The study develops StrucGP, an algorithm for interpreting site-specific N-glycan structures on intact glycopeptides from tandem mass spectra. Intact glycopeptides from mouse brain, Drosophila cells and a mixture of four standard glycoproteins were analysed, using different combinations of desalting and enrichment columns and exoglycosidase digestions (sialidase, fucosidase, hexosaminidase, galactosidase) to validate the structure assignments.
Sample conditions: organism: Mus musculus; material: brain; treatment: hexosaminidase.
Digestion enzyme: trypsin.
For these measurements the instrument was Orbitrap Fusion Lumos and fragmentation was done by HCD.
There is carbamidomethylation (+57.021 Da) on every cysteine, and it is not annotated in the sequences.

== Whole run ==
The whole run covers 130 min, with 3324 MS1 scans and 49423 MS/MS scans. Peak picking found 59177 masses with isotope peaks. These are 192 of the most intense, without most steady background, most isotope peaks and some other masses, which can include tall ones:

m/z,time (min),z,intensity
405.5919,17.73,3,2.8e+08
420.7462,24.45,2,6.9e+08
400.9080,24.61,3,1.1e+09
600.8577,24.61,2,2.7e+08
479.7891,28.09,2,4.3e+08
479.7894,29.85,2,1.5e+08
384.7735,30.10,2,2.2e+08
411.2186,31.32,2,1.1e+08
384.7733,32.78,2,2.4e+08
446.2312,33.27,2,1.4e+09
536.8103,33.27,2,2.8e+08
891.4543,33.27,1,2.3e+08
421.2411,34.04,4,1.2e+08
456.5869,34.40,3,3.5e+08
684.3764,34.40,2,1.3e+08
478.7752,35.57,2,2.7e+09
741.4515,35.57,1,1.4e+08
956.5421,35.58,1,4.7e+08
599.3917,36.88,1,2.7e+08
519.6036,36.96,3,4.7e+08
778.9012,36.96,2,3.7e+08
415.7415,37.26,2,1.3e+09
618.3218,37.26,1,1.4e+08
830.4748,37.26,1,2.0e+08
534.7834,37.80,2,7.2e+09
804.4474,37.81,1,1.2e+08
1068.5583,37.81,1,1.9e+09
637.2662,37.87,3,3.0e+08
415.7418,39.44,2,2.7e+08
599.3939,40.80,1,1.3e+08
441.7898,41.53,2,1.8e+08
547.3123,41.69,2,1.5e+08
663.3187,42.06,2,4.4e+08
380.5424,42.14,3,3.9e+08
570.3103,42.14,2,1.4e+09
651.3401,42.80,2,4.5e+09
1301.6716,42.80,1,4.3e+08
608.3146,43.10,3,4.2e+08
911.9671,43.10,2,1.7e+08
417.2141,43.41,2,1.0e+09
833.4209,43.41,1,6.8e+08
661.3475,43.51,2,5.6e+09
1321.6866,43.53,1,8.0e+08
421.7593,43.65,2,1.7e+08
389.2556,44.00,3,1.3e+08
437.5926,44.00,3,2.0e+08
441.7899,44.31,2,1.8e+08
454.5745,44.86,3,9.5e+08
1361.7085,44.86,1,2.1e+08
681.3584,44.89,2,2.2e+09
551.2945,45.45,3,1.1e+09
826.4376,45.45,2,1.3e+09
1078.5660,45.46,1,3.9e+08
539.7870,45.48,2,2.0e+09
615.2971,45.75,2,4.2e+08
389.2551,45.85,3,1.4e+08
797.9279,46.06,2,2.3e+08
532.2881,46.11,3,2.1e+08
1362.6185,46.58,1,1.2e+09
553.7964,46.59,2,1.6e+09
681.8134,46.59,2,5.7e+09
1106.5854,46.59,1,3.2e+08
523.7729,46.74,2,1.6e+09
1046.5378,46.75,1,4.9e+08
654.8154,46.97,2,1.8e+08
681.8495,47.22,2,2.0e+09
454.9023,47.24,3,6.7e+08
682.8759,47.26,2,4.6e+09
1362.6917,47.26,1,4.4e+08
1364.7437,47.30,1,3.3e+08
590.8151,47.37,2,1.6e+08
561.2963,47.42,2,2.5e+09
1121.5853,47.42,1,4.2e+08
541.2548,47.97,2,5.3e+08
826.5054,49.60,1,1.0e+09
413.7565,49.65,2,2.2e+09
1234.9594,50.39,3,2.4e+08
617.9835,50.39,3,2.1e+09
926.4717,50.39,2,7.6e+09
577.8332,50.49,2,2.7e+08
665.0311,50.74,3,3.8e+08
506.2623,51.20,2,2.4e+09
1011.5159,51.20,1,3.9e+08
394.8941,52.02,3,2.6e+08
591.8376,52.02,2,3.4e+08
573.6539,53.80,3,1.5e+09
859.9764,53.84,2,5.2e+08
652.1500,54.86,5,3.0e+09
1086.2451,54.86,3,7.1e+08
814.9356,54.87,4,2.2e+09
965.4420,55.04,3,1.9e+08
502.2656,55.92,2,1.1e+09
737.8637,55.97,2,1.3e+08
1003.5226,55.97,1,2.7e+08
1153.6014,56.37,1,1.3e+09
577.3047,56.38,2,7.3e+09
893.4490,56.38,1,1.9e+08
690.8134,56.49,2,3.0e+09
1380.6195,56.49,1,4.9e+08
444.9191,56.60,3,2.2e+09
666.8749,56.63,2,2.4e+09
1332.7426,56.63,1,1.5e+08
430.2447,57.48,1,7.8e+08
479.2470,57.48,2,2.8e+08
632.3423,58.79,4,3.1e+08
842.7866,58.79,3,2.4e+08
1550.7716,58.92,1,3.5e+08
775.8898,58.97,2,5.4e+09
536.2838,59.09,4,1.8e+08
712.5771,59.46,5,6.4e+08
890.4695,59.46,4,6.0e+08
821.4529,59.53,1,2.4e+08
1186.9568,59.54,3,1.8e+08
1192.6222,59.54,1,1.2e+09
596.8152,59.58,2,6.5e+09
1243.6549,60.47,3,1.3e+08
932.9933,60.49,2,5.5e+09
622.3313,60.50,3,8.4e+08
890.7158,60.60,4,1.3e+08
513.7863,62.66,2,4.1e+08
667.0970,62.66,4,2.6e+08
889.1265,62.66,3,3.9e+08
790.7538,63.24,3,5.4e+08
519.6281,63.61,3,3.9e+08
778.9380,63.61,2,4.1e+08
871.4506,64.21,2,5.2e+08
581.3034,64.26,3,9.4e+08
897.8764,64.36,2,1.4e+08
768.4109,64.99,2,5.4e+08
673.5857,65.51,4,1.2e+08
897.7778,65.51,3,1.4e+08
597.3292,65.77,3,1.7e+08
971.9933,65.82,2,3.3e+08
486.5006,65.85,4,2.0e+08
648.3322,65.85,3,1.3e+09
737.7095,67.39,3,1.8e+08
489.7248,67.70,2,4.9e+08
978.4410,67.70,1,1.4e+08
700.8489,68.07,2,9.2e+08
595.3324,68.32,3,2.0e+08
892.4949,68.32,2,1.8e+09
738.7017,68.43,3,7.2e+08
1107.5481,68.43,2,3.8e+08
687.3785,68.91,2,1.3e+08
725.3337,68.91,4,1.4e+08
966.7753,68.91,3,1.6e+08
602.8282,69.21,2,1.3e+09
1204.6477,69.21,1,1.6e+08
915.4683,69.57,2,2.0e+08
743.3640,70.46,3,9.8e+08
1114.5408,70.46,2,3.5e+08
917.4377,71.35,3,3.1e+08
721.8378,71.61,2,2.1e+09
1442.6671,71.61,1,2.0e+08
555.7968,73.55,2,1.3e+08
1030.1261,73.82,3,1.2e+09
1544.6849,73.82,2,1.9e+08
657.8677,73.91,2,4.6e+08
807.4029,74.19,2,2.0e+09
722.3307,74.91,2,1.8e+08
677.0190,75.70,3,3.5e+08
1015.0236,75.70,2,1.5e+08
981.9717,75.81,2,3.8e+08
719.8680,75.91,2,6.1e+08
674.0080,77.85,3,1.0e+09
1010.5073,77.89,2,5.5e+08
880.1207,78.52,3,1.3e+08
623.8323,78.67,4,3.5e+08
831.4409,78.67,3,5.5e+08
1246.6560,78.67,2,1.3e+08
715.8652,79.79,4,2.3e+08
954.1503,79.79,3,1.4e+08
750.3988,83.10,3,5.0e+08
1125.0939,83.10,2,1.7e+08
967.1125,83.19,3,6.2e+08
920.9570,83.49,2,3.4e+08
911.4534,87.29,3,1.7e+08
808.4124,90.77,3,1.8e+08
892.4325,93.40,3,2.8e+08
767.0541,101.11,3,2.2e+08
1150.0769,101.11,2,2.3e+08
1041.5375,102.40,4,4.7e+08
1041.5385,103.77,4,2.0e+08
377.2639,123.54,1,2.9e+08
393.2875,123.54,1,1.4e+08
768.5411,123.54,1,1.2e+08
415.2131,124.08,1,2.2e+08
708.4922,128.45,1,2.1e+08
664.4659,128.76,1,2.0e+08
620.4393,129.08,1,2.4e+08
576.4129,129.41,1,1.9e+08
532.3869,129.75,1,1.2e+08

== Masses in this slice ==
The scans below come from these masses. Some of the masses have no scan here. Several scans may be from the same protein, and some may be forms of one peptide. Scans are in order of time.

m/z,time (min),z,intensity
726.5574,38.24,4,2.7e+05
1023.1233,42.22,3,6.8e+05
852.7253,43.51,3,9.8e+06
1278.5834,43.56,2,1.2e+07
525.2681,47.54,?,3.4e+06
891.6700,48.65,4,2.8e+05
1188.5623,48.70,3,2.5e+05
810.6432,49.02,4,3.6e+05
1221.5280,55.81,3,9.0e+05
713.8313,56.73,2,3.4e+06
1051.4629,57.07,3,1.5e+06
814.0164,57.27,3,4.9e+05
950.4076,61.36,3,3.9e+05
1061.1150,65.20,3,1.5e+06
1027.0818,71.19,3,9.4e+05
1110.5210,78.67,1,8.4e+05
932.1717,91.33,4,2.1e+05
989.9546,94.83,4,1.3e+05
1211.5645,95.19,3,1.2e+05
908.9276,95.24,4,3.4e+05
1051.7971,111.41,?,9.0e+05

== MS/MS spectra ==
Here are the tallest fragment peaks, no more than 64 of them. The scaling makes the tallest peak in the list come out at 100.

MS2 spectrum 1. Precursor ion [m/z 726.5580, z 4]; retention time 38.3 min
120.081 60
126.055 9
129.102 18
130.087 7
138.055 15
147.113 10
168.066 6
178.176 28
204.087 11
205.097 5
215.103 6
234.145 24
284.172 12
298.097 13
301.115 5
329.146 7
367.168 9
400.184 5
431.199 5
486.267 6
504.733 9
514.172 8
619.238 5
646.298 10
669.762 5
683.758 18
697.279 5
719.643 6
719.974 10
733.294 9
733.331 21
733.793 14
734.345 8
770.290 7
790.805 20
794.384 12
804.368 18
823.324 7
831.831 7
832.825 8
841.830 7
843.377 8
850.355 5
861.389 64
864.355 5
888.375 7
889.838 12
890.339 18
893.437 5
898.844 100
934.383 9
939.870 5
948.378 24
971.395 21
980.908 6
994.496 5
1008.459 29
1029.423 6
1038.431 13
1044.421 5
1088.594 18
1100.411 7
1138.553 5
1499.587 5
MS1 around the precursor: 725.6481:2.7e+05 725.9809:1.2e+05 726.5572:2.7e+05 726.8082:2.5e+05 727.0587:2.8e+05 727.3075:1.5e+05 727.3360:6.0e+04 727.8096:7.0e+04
Peptide: HCTDQQSENHEVDTDVFGASCTTHK, probability 99%
From: RAB7A-interacting MON1-CCZ1 complex subunit 1 (Rimoc1, Q8BR90)
Peak labels: 120.081 (imm. F), 129.102 (y1-H2O), 130.087 (y1-NH3), 147.113 (y1), 205.097 (FG internal), 215.103 (VD internal), 284.172 (y2), 298.097 (b2), 367.168 (y6^2), 431.199 (y8^2), 486.267 (y4), 504.733 (y9^2), 514.172 (b4), 619.238 (b10^2), 646.298 (y5), 683.758 (b11^2), 733.294 (b12^2), 733.331 (y6), 733.793 (b12^2 M+1), 770.290 (b6), 790.805 (b13^2), 804.368 (y7), 832.825 (b14-NH3^2), 843.377 (y8-H2O), 861.389 (y8), 889.838 (b15-H2O^2), 890.339 (b15-NH3^2), 898.844 (b15^2), 939.870 (b16-NH3^2), 948.378 (b16^2), 1008.459 (y9), 1100.411 (b9)

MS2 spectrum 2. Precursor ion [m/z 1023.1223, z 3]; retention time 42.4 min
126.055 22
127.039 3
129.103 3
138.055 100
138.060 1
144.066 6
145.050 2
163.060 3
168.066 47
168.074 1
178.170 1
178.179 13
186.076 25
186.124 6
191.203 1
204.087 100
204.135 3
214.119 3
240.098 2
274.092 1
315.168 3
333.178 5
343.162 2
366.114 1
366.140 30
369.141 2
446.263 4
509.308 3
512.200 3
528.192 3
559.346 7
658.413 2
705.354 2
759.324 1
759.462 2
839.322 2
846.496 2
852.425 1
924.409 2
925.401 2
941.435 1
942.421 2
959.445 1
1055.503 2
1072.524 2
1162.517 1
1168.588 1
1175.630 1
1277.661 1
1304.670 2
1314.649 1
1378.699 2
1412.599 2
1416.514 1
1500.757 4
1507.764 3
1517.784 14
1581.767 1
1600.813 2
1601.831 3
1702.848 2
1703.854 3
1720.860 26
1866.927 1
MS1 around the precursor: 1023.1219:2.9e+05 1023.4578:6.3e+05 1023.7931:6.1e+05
Peptide: NVETNNSTVLIEGK plus an N-glycan near 1550 Da; its composition is open, probability 90%
From: A-type potassium channel modulatory protein DPP6 (Dpp6, Q9Z218)
Peak labels: 129.103 (y1-H2O), 138.055 (HexNAc fragment oxonium), 144.066 (HexNAc fragment oxonium), 168.066 (HexNAc-2H2O oxonium), 186.076 (HexNAc-H2O oxonium), 186.124 (a2), 204.087 (HexNAc oxonium), 204.135 (y2), 214.119 (b2), 315.168 (a3), 333.178 (y3), 343.162 (b3), 366.140 (HexHexNAc oxonium), 446.263 (y4), 512.200 (HexHexNAcFuc oxonium), 528.192 (Hex2HexNAc oxonium), 559.346 (y5), 658.413 (y6), 759.324 (b7), 759.462 (y7), 846.496 (y8), 941.435 (b9-H2O), 942.421 (b9-NH3), 959.445 (b9), 1055.503 (b10-NH3), 1072.524 (b10), 1168.588 (b11-NH3), 1175.630 (y11), 1304.670 (y12), 1314.649 (b12), 1517.784 (Y0), 1720.860 (Y1), 1866.927 (Y1+Fuc)

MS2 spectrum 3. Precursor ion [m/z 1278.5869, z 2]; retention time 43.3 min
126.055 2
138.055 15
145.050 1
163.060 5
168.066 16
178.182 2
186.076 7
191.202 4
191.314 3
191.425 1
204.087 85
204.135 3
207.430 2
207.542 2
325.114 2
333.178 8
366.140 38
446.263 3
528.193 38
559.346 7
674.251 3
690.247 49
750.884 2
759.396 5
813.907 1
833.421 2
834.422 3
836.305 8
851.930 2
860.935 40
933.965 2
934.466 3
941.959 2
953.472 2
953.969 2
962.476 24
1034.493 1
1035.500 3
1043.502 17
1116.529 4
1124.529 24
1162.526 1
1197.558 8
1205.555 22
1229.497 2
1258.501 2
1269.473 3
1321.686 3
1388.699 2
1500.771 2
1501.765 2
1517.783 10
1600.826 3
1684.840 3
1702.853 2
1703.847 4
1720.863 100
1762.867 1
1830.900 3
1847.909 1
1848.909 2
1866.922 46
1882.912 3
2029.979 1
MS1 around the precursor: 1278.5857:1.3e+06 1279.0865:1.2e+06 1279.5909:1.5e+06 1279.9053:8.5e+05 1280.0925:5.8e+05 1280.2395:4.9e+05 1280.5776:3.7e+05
Peptide: NVETNNSTVLIEGK with an N-glycan of composition HexNAc2Hex3Fuc1 (+1038.375 Da); the site is not settled, probability 90%
From: A-type potassium channel modulatory protein DPP6 (Dpp6, Q9Z218)
Peak labels: 138.055 (HexNAc fragment oxonium), 168.066 (HexNAc-2H2O oxonium), 186.076 (HexNAc-H2O oxonium), 204.087 (HexNAc oxonium), 204.135 (y2), 333.178 (y3), 366.140 (HexHexNAc oxonium), 446.263 (y4), 528.193 (Hex2HexNAc oxonium), 559.346 (y5), 759.396 (Y0^2), 860.935 (Y1^2), 933.965 (Y1+Fuc^2), 934.466 (Y1+Fuc^2 M+1), 962.476 (Y2^2), 1035.500 (Y2+Fuc^2), 1043.502 (Y3^2), 1124.529 (Y4^2), 1205.555 (Y5^2), 1517.783 (Y0), 1720.863 (Y1), 1866.922 (Y1+Fuc)

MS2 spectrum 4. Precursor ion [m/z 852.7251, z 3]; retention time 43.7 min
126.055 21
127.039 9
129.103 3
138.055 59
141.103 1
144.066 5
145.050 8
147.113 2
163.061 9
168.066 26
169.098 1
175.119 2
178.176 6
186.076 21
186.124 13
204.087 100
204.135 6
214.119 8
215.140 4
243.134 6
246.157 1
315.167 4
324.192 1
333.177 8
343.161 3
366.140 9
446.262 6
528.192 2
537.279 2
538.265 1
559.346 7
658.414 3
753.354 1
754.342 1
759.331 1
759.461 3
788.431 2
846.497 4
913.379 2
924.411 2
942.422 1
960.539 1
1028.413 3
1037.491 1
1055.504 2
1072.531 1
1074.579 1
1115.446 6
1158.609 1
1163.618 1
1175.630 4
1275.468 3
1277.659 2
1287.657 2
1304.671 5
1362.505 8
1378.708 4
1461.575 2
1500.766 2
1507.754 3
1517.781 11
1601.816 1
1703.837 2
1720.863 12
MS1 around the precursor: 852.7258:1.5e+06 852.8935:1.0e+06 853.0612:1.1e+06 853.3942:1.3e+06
Peptide: NVETNNSTVLIEGK with an N-glycan of about 1038 Da, composition not settled, probability 90%
From: A-type potassium channel modulatory protein DPP6 (Dpp6, Q9Z218)
Peak labels: 129.103 (y1-H2O), 138.055 (HexNAc fragment oxonium), 144.066 (HexNAc fragment oxonium), 147.113 (y1), 168.066 (HexNAc-2H2O oxonium), 186.076 (HexNAc-H2O oxonium), 186.124 (a2), 204.087 (HexNAc oxonium), 204.135 (y2), 214.119 (b2), 215.140 (IE-CO internal), 243.134 (IE internal), 315.167 (a3), 333.177 (y3), 343.161 (b3), 366.140 (HexHexNAc oxonium), 446.262 (y4), 528.192 (Hex2HexNAc oxonium), 559.346 (y5), 658.414 (y6), 759.331 (b7), 759.461 (y7), 846.497 (y8), 942.422 (b9-NH3), 960.539 (y9), 1055.504 (b10-NH3), 1072.531 (b10), 1074.579 (y10), 1158.609 (y11-NH3), 1175.630 (y11), 1304.671 (y12), 1517.781 (Y0), 1720.863 (Y1)

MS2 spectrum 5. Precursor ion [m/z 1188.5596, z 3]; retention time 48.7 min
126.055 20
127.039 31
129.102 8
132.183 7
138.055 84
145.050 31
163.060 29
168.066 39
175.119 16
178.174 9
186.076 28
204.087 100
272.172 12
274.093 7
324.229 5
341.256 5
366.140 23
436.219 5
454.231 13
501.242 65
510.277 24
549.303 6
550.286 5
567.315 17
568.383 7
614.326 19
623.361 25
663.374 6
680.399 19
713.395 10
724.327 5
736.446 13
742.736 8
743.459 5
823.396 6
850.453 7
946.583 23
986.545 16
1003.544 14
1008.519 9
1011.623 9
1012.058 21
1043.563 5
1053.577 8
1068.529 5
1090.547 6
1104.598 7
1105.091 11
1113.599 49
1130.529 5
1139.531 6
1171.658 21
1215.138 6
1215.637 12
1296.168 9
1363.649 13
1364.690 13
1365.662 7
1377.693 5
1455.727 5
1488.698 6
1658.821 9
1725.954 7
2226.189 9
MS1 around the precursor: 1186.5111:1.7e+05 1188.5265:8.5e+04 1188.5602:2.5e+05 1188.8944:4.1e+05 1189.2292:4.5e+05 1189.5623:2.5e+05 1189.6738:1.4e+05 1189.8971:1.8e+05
Peptide: KLVQVGIYNGTHVIPNDR plus an N-glycan near 1541 Da; its composition is open, probability 90%
From: Glutamate receptor ionotropic, NMDA 1 (Grin1, P35438)
Peak labels: 138.055 (HexNAc fragment oxonium), 168.066 (HexNAc-2H2O oxonium), 175.119 (y1), 186.076 (HexNAc-H2O oxonium), 204.087 (HexNAc oxonium), 324.229 (b3-NH3), 341.256 (b3), 366.140 (HexHexNAc oxonium), 501.242 (y4), 568.383 (b5), 614.326 (y5), 713.395 (y6), 742.736 (Y1^3), 850.453 (y7), 1008.519 (y9), 1012.058 (Y0^2), 1113.599 (Y1^2), 1215.138 (Y2^2), 1215.637 (Y2^2 M+1), 1296.168 (Y3^2), 1455.727 (y13), 2226.189 (Y1)

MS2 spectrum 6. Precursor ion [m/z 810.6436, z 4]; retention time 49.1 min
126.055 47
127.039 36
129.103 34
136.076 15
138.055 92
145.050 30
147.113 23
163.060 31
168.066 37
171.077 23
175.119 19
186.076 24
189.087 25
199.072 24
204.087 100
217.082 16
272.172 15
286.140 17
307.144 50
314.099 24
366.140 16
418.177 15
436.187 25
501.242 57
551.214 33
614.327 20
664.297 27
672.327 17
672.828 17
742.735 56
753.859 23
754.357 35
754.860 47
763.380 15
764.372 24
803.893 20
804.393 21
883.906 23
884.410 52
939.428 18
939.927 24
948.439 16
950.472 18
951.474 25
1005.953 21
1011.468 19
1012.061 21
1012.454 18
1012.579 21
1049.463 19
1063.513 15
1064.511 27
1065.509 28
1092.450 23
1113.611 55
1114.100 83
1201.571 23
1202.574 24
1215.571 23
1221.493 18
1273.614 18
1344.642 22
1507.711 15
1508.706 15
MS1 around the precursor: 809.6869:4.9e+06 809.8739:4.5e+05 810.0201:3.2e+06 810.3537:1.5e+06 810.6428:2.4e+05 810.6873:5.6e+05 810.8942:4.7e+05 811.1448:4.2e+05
Peptide: unknown

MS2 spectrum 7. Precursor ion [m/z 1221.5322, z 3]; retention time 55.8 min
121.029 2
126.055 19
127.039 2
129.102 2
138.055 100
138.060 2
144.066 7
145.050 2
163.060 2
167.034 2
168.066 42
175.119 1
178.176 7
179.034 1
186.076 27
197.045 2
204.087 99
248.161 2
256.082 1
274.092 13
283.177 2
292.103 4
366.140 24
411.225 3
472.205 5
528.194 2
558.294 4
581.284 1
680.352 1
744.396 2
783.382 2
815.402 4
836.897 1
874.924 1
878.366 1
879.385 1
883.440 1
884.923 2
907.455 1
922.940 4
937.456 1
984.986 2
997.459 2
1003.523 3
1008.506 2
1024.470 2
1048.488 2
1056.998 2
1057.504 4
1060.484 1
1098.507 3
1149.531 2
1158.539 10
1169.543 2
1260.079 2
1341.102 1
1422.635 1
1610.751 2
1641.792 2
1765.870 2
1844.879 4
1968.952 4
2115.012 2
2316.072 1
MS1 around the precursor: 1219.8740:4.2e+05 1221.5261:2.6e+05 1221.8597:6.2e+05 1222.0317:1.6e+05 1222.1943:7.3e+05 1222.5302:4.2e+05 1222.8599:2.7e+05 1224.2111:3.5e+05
Peptide: TPASDPHGDNLTYSVFYTK plus an N-glycan near 1550 Da; its composition is open, probability 90%
From: Neogenin (Neo1, P97798)
Peak labels: 129.102 (y1-H2O), 138.055 (HexNAc fragment oxonium), 144.066 (HexNAc fragment oxonium), 168.066 (HexNAc-2H2O oxonium), 186.076 (HexNAc-H2O oxonium), 204.087 (HexNAc oxonium), 248.161 (y2), 366.140 (HexHexNAc oxonium), 411.225 (y3), 472.205 (b5), 528.194 (Hex2HexNAc oxonium), 558.294 (y4), 744.396 (y6), 878.366 (b9), 907.455 (y7), 1008.506 (y8), 1056.998 (Y0^2), 1057.504 (Y0^2 M+1), 1158.539 (Y1^2), 1260.079 (Y2^2), 1341.102 (Y3^2), 1641.792 (y14), 2316.072 (Y1)

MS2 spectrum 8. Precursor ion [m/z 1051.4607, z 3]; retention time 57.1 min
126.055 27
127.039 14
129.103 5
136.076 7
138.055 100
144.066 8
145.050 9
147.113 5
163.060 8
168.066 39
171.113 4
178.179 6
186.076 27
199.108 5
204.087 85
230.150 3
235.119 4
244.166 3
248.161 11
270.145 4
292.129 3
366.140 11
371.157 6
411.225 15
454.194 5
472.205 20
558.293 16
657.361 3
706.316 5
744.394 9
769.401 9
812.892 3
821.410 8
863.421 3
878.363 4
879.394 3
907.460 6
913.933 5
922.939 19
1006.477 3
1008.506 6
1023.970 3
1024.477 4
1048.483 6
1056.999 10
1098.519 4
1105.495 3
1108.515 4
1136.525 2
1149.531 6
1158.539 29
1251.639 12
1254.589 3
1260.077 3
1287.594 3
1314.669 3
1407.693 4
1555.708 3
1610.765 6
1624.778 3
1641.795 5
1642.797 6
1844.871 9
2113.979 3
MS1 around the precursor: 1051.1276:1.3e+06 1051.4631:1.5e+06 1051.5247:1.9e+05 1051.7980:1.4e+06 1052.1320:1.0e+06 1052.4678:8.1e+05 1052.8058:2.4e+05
Peptide: TPASDPHGDNLTYSVFYTK with an N-glycan of about 1038 Da, composition not settled, taking the precursor as the M+1 isotope peak, probability 90%
From: Neogenin (Neo1, P97798)
Peak labels: 129.103 (y1-H2O), 136.076 (imm. Y), 138.055 (HexNAc fragment oxonium), 144.066 (HexNAc fragment oxonium), 147.113 (y1), 168.066 (HexNAc-2H2O oxonium), 171.113 (a2), 186.076 (HexNAc-H2O oxonium), 199.108 (b2), 204.087 (HexNAc oxonium), 230.150 (y2-H2O), 235.119 (PH internal), 248.161 (y2), 270.145 (b3), 366.140 (HexHexNAc oxonium), 371.157 (PASD internal), 411.225 (y3), 454.194 (b5-H2O), 472.205 (b5), 558.293 (y4), 657.361 (y5), 706.316 (b7), 744.394 (y6), 812.892 (y14-NH3^2), 878.363 (b9), 907.460 (y7), 1006.477 (y18^2), 1008.506 (y8), 1056.999 (Y0^2), 1105.495 (b11), 1158.539 (Y1^2), 1260.077 (Y2^2), 1407.693 (y12), 1555.708 (b15), 1624.778 (y14-NH3), 1641.795 (y14), 1642.797 (y14 M+1)

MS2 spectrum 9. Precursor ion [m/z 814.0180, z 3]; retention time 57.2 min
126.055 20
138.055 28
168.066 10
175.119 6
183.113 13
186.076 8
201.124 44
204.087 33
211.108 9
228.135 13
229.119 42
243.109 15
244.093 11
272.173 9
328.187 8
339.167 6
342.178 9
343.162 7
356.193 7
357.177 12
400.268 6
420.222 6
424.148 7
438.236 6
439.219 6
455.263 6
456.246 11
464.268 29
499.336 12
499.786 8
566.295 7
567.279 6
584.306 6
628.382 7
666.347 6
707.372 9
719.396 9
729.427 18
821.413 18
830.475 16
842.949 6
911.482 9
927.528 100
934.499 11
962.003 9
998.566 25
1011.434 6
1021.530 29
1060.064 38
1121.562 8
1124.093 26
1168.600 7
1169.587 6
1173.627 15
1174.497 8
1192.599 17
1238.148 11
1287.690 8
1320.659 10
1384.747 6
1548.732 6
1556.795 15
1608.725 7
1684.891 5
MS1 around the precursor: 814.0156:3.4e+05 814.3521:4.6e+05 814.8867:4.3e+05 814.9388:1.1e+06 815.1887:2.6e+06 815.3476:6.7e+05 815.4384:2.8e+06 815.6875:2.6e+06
Peptide: no peptide assigned

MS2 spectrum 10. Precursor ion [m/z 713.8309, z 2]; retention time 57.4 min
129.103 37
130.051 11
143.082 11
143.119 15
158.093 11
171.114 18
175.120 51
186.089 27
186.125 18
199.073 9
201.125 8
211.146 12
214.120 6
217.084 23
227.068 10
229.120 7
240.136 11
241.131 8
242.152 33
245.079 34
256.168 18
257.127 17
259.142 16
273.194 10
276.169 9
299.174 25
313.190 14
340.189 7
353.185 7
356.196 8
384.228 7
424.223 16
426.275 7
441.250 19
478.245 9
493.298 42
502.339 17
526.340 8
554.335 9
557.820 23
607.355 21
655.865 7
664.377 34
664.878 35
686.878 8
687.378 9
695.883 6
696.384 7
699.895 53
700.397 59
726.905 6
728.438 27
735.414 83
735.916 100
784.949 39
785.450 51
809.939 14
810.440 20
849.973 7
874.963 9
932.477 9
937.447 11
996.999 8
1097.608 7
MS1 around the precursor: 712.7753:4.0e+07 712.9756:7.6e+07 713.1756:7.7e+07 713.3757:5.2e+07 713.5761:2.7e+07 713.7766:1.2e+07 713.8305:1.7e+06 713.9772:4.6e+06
Peptide: unidentified

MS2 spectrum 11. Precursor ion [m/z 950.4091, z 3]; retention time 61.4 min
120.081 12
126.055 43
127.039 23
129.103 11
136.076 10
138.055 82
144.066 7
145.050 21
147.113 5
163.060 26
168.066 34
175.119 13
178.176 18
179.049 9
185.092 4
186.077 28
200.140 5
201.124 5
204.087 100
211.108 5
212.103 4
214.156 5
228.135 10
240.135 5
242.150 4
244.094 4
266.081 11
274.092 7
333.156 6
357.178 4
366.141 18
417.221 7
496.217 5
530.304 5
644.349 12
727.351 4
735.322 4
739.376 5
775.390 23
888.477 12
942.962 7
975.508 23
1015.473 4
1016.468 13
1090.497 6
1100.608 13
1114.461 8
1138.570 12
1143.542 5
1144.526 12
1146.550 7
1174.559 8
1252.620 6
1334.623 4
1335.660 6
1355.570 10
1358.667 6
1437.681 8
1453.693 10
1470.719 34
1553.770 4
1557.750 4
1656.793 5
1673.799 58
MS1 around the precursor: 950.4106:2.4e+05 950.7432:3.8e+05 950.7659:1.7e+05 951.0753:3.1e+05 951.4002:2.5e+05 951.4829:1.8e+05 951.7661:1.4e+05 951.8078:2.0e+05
Peptide: FANYSIMNLQNR carrying about 1378 Da of N-glycan of unsettled composition, probability 90%
From: Glutamate receptor ionotropic, NMDA 1 (Grin1, P35438)
Peak labels: 120.081 (imm. F), 136.076 (imm. Y), 138.055 (HexNAc fragment oxonium), 144.066 (HexNAc fragment oxonium), 168.066 (HexNAc-2H2O oxonium), 175.119 (y1), 186.077 (HexNAc-H2O oxonium), 200.140 (NL-CO internal), 201.124 (SI internal), 204.087 (HexNAc oxonium), 214.156 (LQ-CO internal), 228.135 (NL internal), 242.150 (LQ internal), 333.156 (b3), 366.141 (HexHexNAc oxonium), 417.221 (y3), 496.217 (b4), 530.304 (y4), 644.349 (y5), 775.390 (y6), 888.477 (y7), 975.508 (y8), 1138.570 (y9), 1252.620 (y10), 1470.719 (Y0), 1673.799 (Y1)

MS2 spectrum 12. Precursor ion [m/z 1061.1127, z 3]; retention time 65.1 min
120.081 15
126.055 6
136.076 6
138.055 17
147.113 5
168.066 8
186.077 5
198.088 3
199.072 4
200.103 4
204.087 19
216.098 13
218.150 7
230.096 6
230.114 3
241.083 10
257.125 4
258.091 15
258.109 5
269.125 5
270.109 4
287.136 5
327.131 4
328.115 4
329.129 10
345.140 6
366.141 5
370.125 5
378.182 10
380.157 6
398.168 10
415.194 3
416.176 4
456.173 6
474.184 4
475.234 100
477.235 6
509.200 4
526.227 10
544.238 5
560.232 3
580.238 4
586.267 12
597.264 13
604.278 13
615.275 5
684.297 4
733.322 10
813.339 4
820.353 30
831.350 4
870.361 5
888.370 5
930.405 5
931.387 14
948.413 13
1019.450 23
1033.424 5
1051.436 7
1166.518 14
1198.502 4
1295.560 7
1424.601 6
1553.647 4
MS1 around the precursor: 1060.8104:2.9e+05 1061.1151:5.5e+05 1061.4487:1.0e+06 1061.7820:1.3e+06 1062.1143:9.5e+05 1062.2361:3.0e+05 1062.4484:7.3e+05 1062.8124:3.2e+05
Peptide: EGTQQASEGYFSQSQEEEFAQSEEPCAK, probability 99%
From: a variant or close relative of Drebrin (Dbn1, Q9QXS6)
Peak labels: 120.081 (imm. F), 136.076 (imm. Y), 147.113 (y1), 198.088 (SQ-H2O internal), 200.103 (QA internal), 216.098 (SQ internal), 218.150 (y2), 230.096 (PC-CO internal), 230.114 (TQ internal), 257.125 (QQ internal), 258.091 (PC internal), 258.109 (QE internal), 269.125 (GTQ-H2O internal), 270.109 (b3-H2O), 287.136 (GTQ internal), 327.131 (SQE-H2O internal), 329.129 (PCA internal), 345.140 (SQE internal), 378.182 (y3), 398.168 (b4-H2O), 415.194 (GTQQ internal), 416.176 (b4), 474.184 (SQEE internal), 475.234 (y4), 526.227 (b5-H2O), 544.238 (b5), 586.267 (y5-H2O), 597.264 (b6-H2O), 604.278 (y5), 615.275 (b6), 684.297 (b7-H2O), 733.322 (y6), 813.339 (b8-H2O), 820.353 (y7), 831.350 (b8), 870.361 (b9-H2O), 888.370 (b9), 930.405 (y8-H2O), 931.387 (y8-NH3), 948.413 (y8), 1019.450 (y9), 1033.424 (b10-H2O), 1051.436 (b10), 1166.518 (y10), 1198.502 (b11), 1295.560 (y11), 1424.601 (y12), 1553.647 (y13)

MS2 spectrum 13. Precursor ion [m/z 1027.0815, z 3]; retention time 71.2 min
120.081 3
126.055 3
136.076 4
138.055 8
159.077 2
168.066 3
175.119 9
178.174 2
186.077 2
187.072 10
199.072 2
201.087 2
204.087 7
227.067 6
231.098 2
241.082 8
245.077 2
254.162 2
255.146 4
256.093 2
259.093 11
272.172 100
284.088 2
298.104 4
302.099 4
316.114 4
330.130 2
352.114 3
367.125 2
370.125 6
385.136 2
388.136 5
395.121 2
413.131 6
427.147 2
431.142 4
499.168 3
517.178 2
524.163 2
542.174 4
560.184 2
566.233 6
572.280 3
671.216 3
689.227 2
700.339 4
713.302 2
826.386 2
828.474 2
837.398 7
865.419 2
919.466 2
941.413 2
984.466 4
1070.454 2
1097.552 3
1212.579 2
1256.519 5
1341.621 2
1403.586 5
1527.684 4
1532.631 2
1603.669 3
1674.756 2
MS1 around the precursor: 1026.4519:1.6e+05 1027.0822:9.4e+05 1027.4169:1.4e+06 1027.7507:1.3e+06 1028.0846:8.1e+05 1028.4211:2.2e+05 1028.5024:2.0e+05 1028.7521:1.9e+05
Peptide: EN[+0.9840]GEEEEEEEAEFGEEDLFHQQGDPR, probability 95%
From: Lamin-B2 (Lmnb2, P21619)
Peak labels: 120.081 (imm. F), 159.077 (GE-CO internal), 175.119 (y1), 187.072 (GE internal), 201.087 (EA internal), 227.067 (b2-H2O), 231.098 (EE-CO internal), 241.082 (EE-H2O internal), 245.077 (b2), 254.162 (y2-H2O), 255.146 (y2-NH3), 259.093 (EE internal), 272.172 (y2), 284.088 (b3-H2O), 298.104 (GEE-H2O internal), 302.099 (b3), 316.114 (GEE internal), 330.130 (EEA internal), 370.125 (EEE-H2O internal), 388.136 (EEE internal), 413.131 (b4-H2O), 431.142 (b4), 517.178 (EEEE internal), 542.174 (b5-H2O), 560.184 (b5), 572.280 (y5), 671.216 (b6-H2O), 689.227 (b6), 700.339 (y6), 837.398 (y7), 984.466 (y8), 1097.552 (y9), 1212.579 (y10), 1341.621 (y11), 1527.684 (y13), 1674.756 (y14)

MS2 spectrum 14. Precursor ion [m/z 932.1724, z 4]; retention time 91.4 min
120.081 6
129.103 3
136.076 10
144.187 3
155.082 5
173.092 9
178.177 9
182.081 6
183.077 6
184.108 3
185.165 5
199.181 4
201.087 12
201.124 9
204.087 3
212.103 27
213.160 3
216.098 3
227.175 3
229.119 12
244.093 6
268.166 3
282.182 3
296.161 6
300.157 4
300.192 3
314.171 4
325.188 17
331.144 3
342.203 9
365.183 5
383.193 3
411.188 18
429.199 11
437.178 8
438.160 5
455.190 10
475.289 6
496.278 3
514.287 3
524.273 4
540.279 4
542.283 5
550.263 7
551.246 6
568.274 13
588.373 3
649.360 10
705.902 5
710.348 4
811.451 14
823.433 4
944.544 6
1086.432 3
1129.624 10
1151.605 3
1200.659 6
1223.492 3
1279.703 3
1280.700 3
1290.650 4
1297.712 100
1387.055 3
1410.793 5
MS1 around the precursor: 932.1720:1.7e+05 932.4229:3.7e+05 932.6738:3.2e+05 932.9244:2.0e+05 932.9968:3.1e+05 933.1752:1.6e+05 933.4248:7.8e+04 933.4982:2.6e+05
Peptide: EALDIIVSLLDEHGQGGNYYEDAHSCHSFQSAY, probability 60%
From: Secernin-1 (Scrn1, Q9CZC8), if the peptide is right
Peak labels: 120.081 (imm. F), 136.076 (imm. Y), 173.092 (a2), 182.081 (y1), 183.077 (b2-H2O), 201.087 (b2), 282.182 (IVS-H2O internal), 296.161 (b3-H2O), 300.157 (ALD internal), 300.192 (IVS internal), 314.171 (b3), 342.203 (LDI internal), 411.188 (b4-H2O), 429.199 (b4), 514.287 (a5), 524.273 (b5-H2O), 542.283 (b5), 1086.432 (y9), 1223.492 (y10)

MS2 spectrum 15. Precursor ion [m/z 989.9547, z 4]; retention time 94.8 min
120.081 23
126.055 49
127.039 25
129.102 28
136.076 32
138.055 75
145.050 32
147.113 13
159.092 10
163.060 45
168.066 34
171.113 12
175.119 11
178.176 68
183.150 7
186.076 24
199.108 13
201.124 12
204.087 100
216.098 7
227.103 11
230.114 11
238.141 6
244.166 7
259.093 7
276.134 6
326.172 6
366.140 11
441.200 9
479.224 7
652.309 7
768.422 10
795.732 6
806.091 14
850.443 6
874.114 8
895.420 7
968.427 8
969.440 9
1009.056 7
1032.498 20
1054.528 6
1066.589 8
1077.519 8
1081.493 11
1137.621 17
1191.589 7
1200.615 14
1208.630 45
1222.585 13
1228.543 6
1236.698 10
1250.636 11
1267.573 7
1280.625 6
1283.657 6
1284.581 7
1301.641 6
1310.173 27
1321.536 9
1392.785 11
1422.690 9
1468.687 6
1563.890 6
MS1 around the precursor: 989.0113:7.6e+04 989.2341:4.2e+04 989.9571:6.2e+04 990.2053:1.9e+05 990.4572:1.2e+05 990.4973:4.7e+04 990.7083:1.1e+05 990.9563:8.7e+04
Peptide: N[+1540.5285]ESAHISDAVGVVAQAVHELLEK, probability 90%
From: Glutamate receptor ionotropic, NMDA 1 (Grin1, P35438)
Peak labels: 129.102 (y1-H2O), 138.055 (HexNAc fragment oxonium), 147.113 (y1), 168.066 (HexNAc-2H2O oxonium), 171.113 (AV internal), 186.076 (HexNAc-H2O oxonium), 201.124 (IS internal), 204.087 (HexNAc oxonium), 216.098 (a2), 366.140 (HexHexNAc oxonium), 652.309 (b6), 768.422 (y6), 806.091 (Y0^3), 1066.589 (y9), 1081.493 (b11), 1137.621 (y10), 1208.630 (Y0^2), 1236.698 (y11), 1310.173 (Y1^2), 1392.785 (y13)

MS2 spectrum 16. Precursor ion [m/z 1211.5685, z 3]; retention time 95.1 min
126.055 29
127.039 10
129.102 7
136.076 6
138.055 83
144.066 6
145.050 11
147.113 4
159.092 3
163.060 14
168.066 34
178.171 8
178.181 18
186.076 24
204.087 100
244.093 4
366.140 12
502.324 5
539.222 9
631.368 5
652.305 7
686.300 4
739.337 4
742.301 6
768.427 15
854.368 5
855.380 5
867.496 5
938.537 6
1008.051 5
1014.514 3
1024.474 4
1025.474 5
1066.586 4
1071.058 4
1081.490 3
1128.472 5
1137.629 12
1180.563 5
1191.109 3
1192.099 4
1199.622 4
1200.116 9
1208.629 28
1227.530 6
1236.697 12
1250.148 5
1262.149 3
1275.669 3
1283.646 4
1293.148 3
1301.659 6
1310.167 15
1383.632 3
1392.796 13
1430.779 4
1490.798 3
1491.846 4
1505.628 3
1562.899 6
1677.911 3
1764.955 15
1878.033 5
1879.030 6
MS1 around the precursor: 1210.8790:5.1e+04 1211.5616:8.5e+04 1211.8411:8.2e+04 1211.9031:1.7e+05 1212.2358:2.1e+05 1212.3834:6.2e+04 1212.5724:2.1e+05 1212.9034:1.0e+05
Peptide: N[+1216.4229]ESAHISDAVGVVAQAVHELLEK, probability 90%
From: Glutamate receptor ionotropic, NMDA 1 (Grin1, P35438)
Peak labels: 129.102 (y1-H2O), 138.055 (HexNAc fragment oxonium), 144.066 (HexNAc fragment oxonium), 147.113 (y1), 168.066 (HexNAc-2H2O oxonium), 186.076 (HexNAc-H2O oxonium), 204.087 (HexNAc oxonium), 244.093 (b2), 366.140 (HexHexNAc oxonium), 502.324 (y4), 539.222 (b5), 631.368 (y5), 652.305 (b6), 739.337 (b7), 768.427 (y6), 854.368 (b8), 867.496 (y7), 938.537 (y8), 1008.051 (y19^2), 1014.514 (b20^2), 1024.474 (b10), 1066.586 (y9), 1071.058 (b21^2), 1081.490 (b11), 1137.629 (y10), 1180.563 (b12), 1208.629 (Y0^2), 1236.697 (y11), 1310.167 (Y1^2), 1392.796 (y13), 1491.846 (y14), 1562.899 (y15), 1677.911 (y16), 1764.955 (y17), 1878.033 (y18), 1879.030 (y18 M+1)

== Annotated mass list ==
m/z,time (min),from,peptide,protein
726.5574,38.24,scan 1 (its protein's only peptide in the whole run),HCTDQQSENHEVDTDVFGASCTTHK,Rimoc1 (rests on one peptide)
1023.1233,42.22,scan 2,NVETNNSTVLIEGK carrying about 1550 Da of N-glycan of unsettled composition,Dpp6
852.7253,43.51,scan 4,NVETNNSTVLIEGK plus an N-glycan near 1038 Da; its composition is open,Dpp6
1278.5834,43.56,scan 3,NVETNNSTVLIEGK with an N-glycan of composition HexNAc2Hex3Fuc1 (+1038.375 Da); the site is not settled,Dpp6
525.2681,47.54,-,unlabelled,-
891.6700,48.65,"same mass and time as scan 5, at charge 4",KLVQVGIYNGTHVIPNDR plus an N-glycan near 1541 Da; its composition is open,Grin1
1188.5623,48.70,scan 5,"KLVQVGIYNGTHVIPNDR, glycosylated (about 1541 Da of glycan, composition uncertain)",Grin1
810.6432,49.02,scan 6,unlabelled,-
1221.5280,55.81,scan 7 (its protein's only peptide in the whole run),TPASDPHGDNLTYSVFYTK carrying about 1550 Da of N-glycan of unsettled composition,Neo1 (rests on one peptide)
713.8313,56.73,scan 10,unlabelled,-
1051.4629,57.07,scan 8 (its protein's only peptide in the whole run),"TPASDPHGDNLTYSVFYTK carrying about 1038 Da of N-glycan of unsettled composition, taking the precursor as the M+1 isotope peak",Neo1 (rests on one peptide)
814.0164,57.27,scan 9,unlabelled,-
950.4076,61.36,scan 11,FANYSIMNLQNR plus an N-glycan near 1378 Da; its composition is open,Grin1
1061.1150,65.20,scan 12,EGTQQASEGYFSQSQEEEFAQSEEPCAK,a variant or close relative of Dbn1
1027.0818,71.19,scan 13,EN[+0.9840]GEEEEEEEAEFGEEDLFHQQGDPR,Lmnb2
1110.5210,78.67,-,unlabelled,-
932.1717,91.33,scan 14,EALDIIVSLLDEHGQGGNYYEDAHSCHSFQSAY (uncertain),"Scrn1, if the peptide is right"
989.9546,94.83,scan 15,N[+1540.5285]ESAHISDAVGVVAQAVHELLEK,Grin1
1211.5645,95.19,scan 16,N[+1216.4229]ESAHISDAVGVVAQAVHELLEK,Grin1
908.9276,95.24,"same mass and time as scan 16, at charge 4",N[+1216.4229]ESAHISDAVGVVAQAVHELLEK,Grin1
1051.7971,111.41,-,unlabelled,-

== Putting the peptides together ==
- Scans 5, 11, 15 and 16: 3 peptides of Glutamate receptor ionotropic, NMDA 1 (Grin1, P35438). These scans cover residues 276-298 and 348-377 of its 938 residues.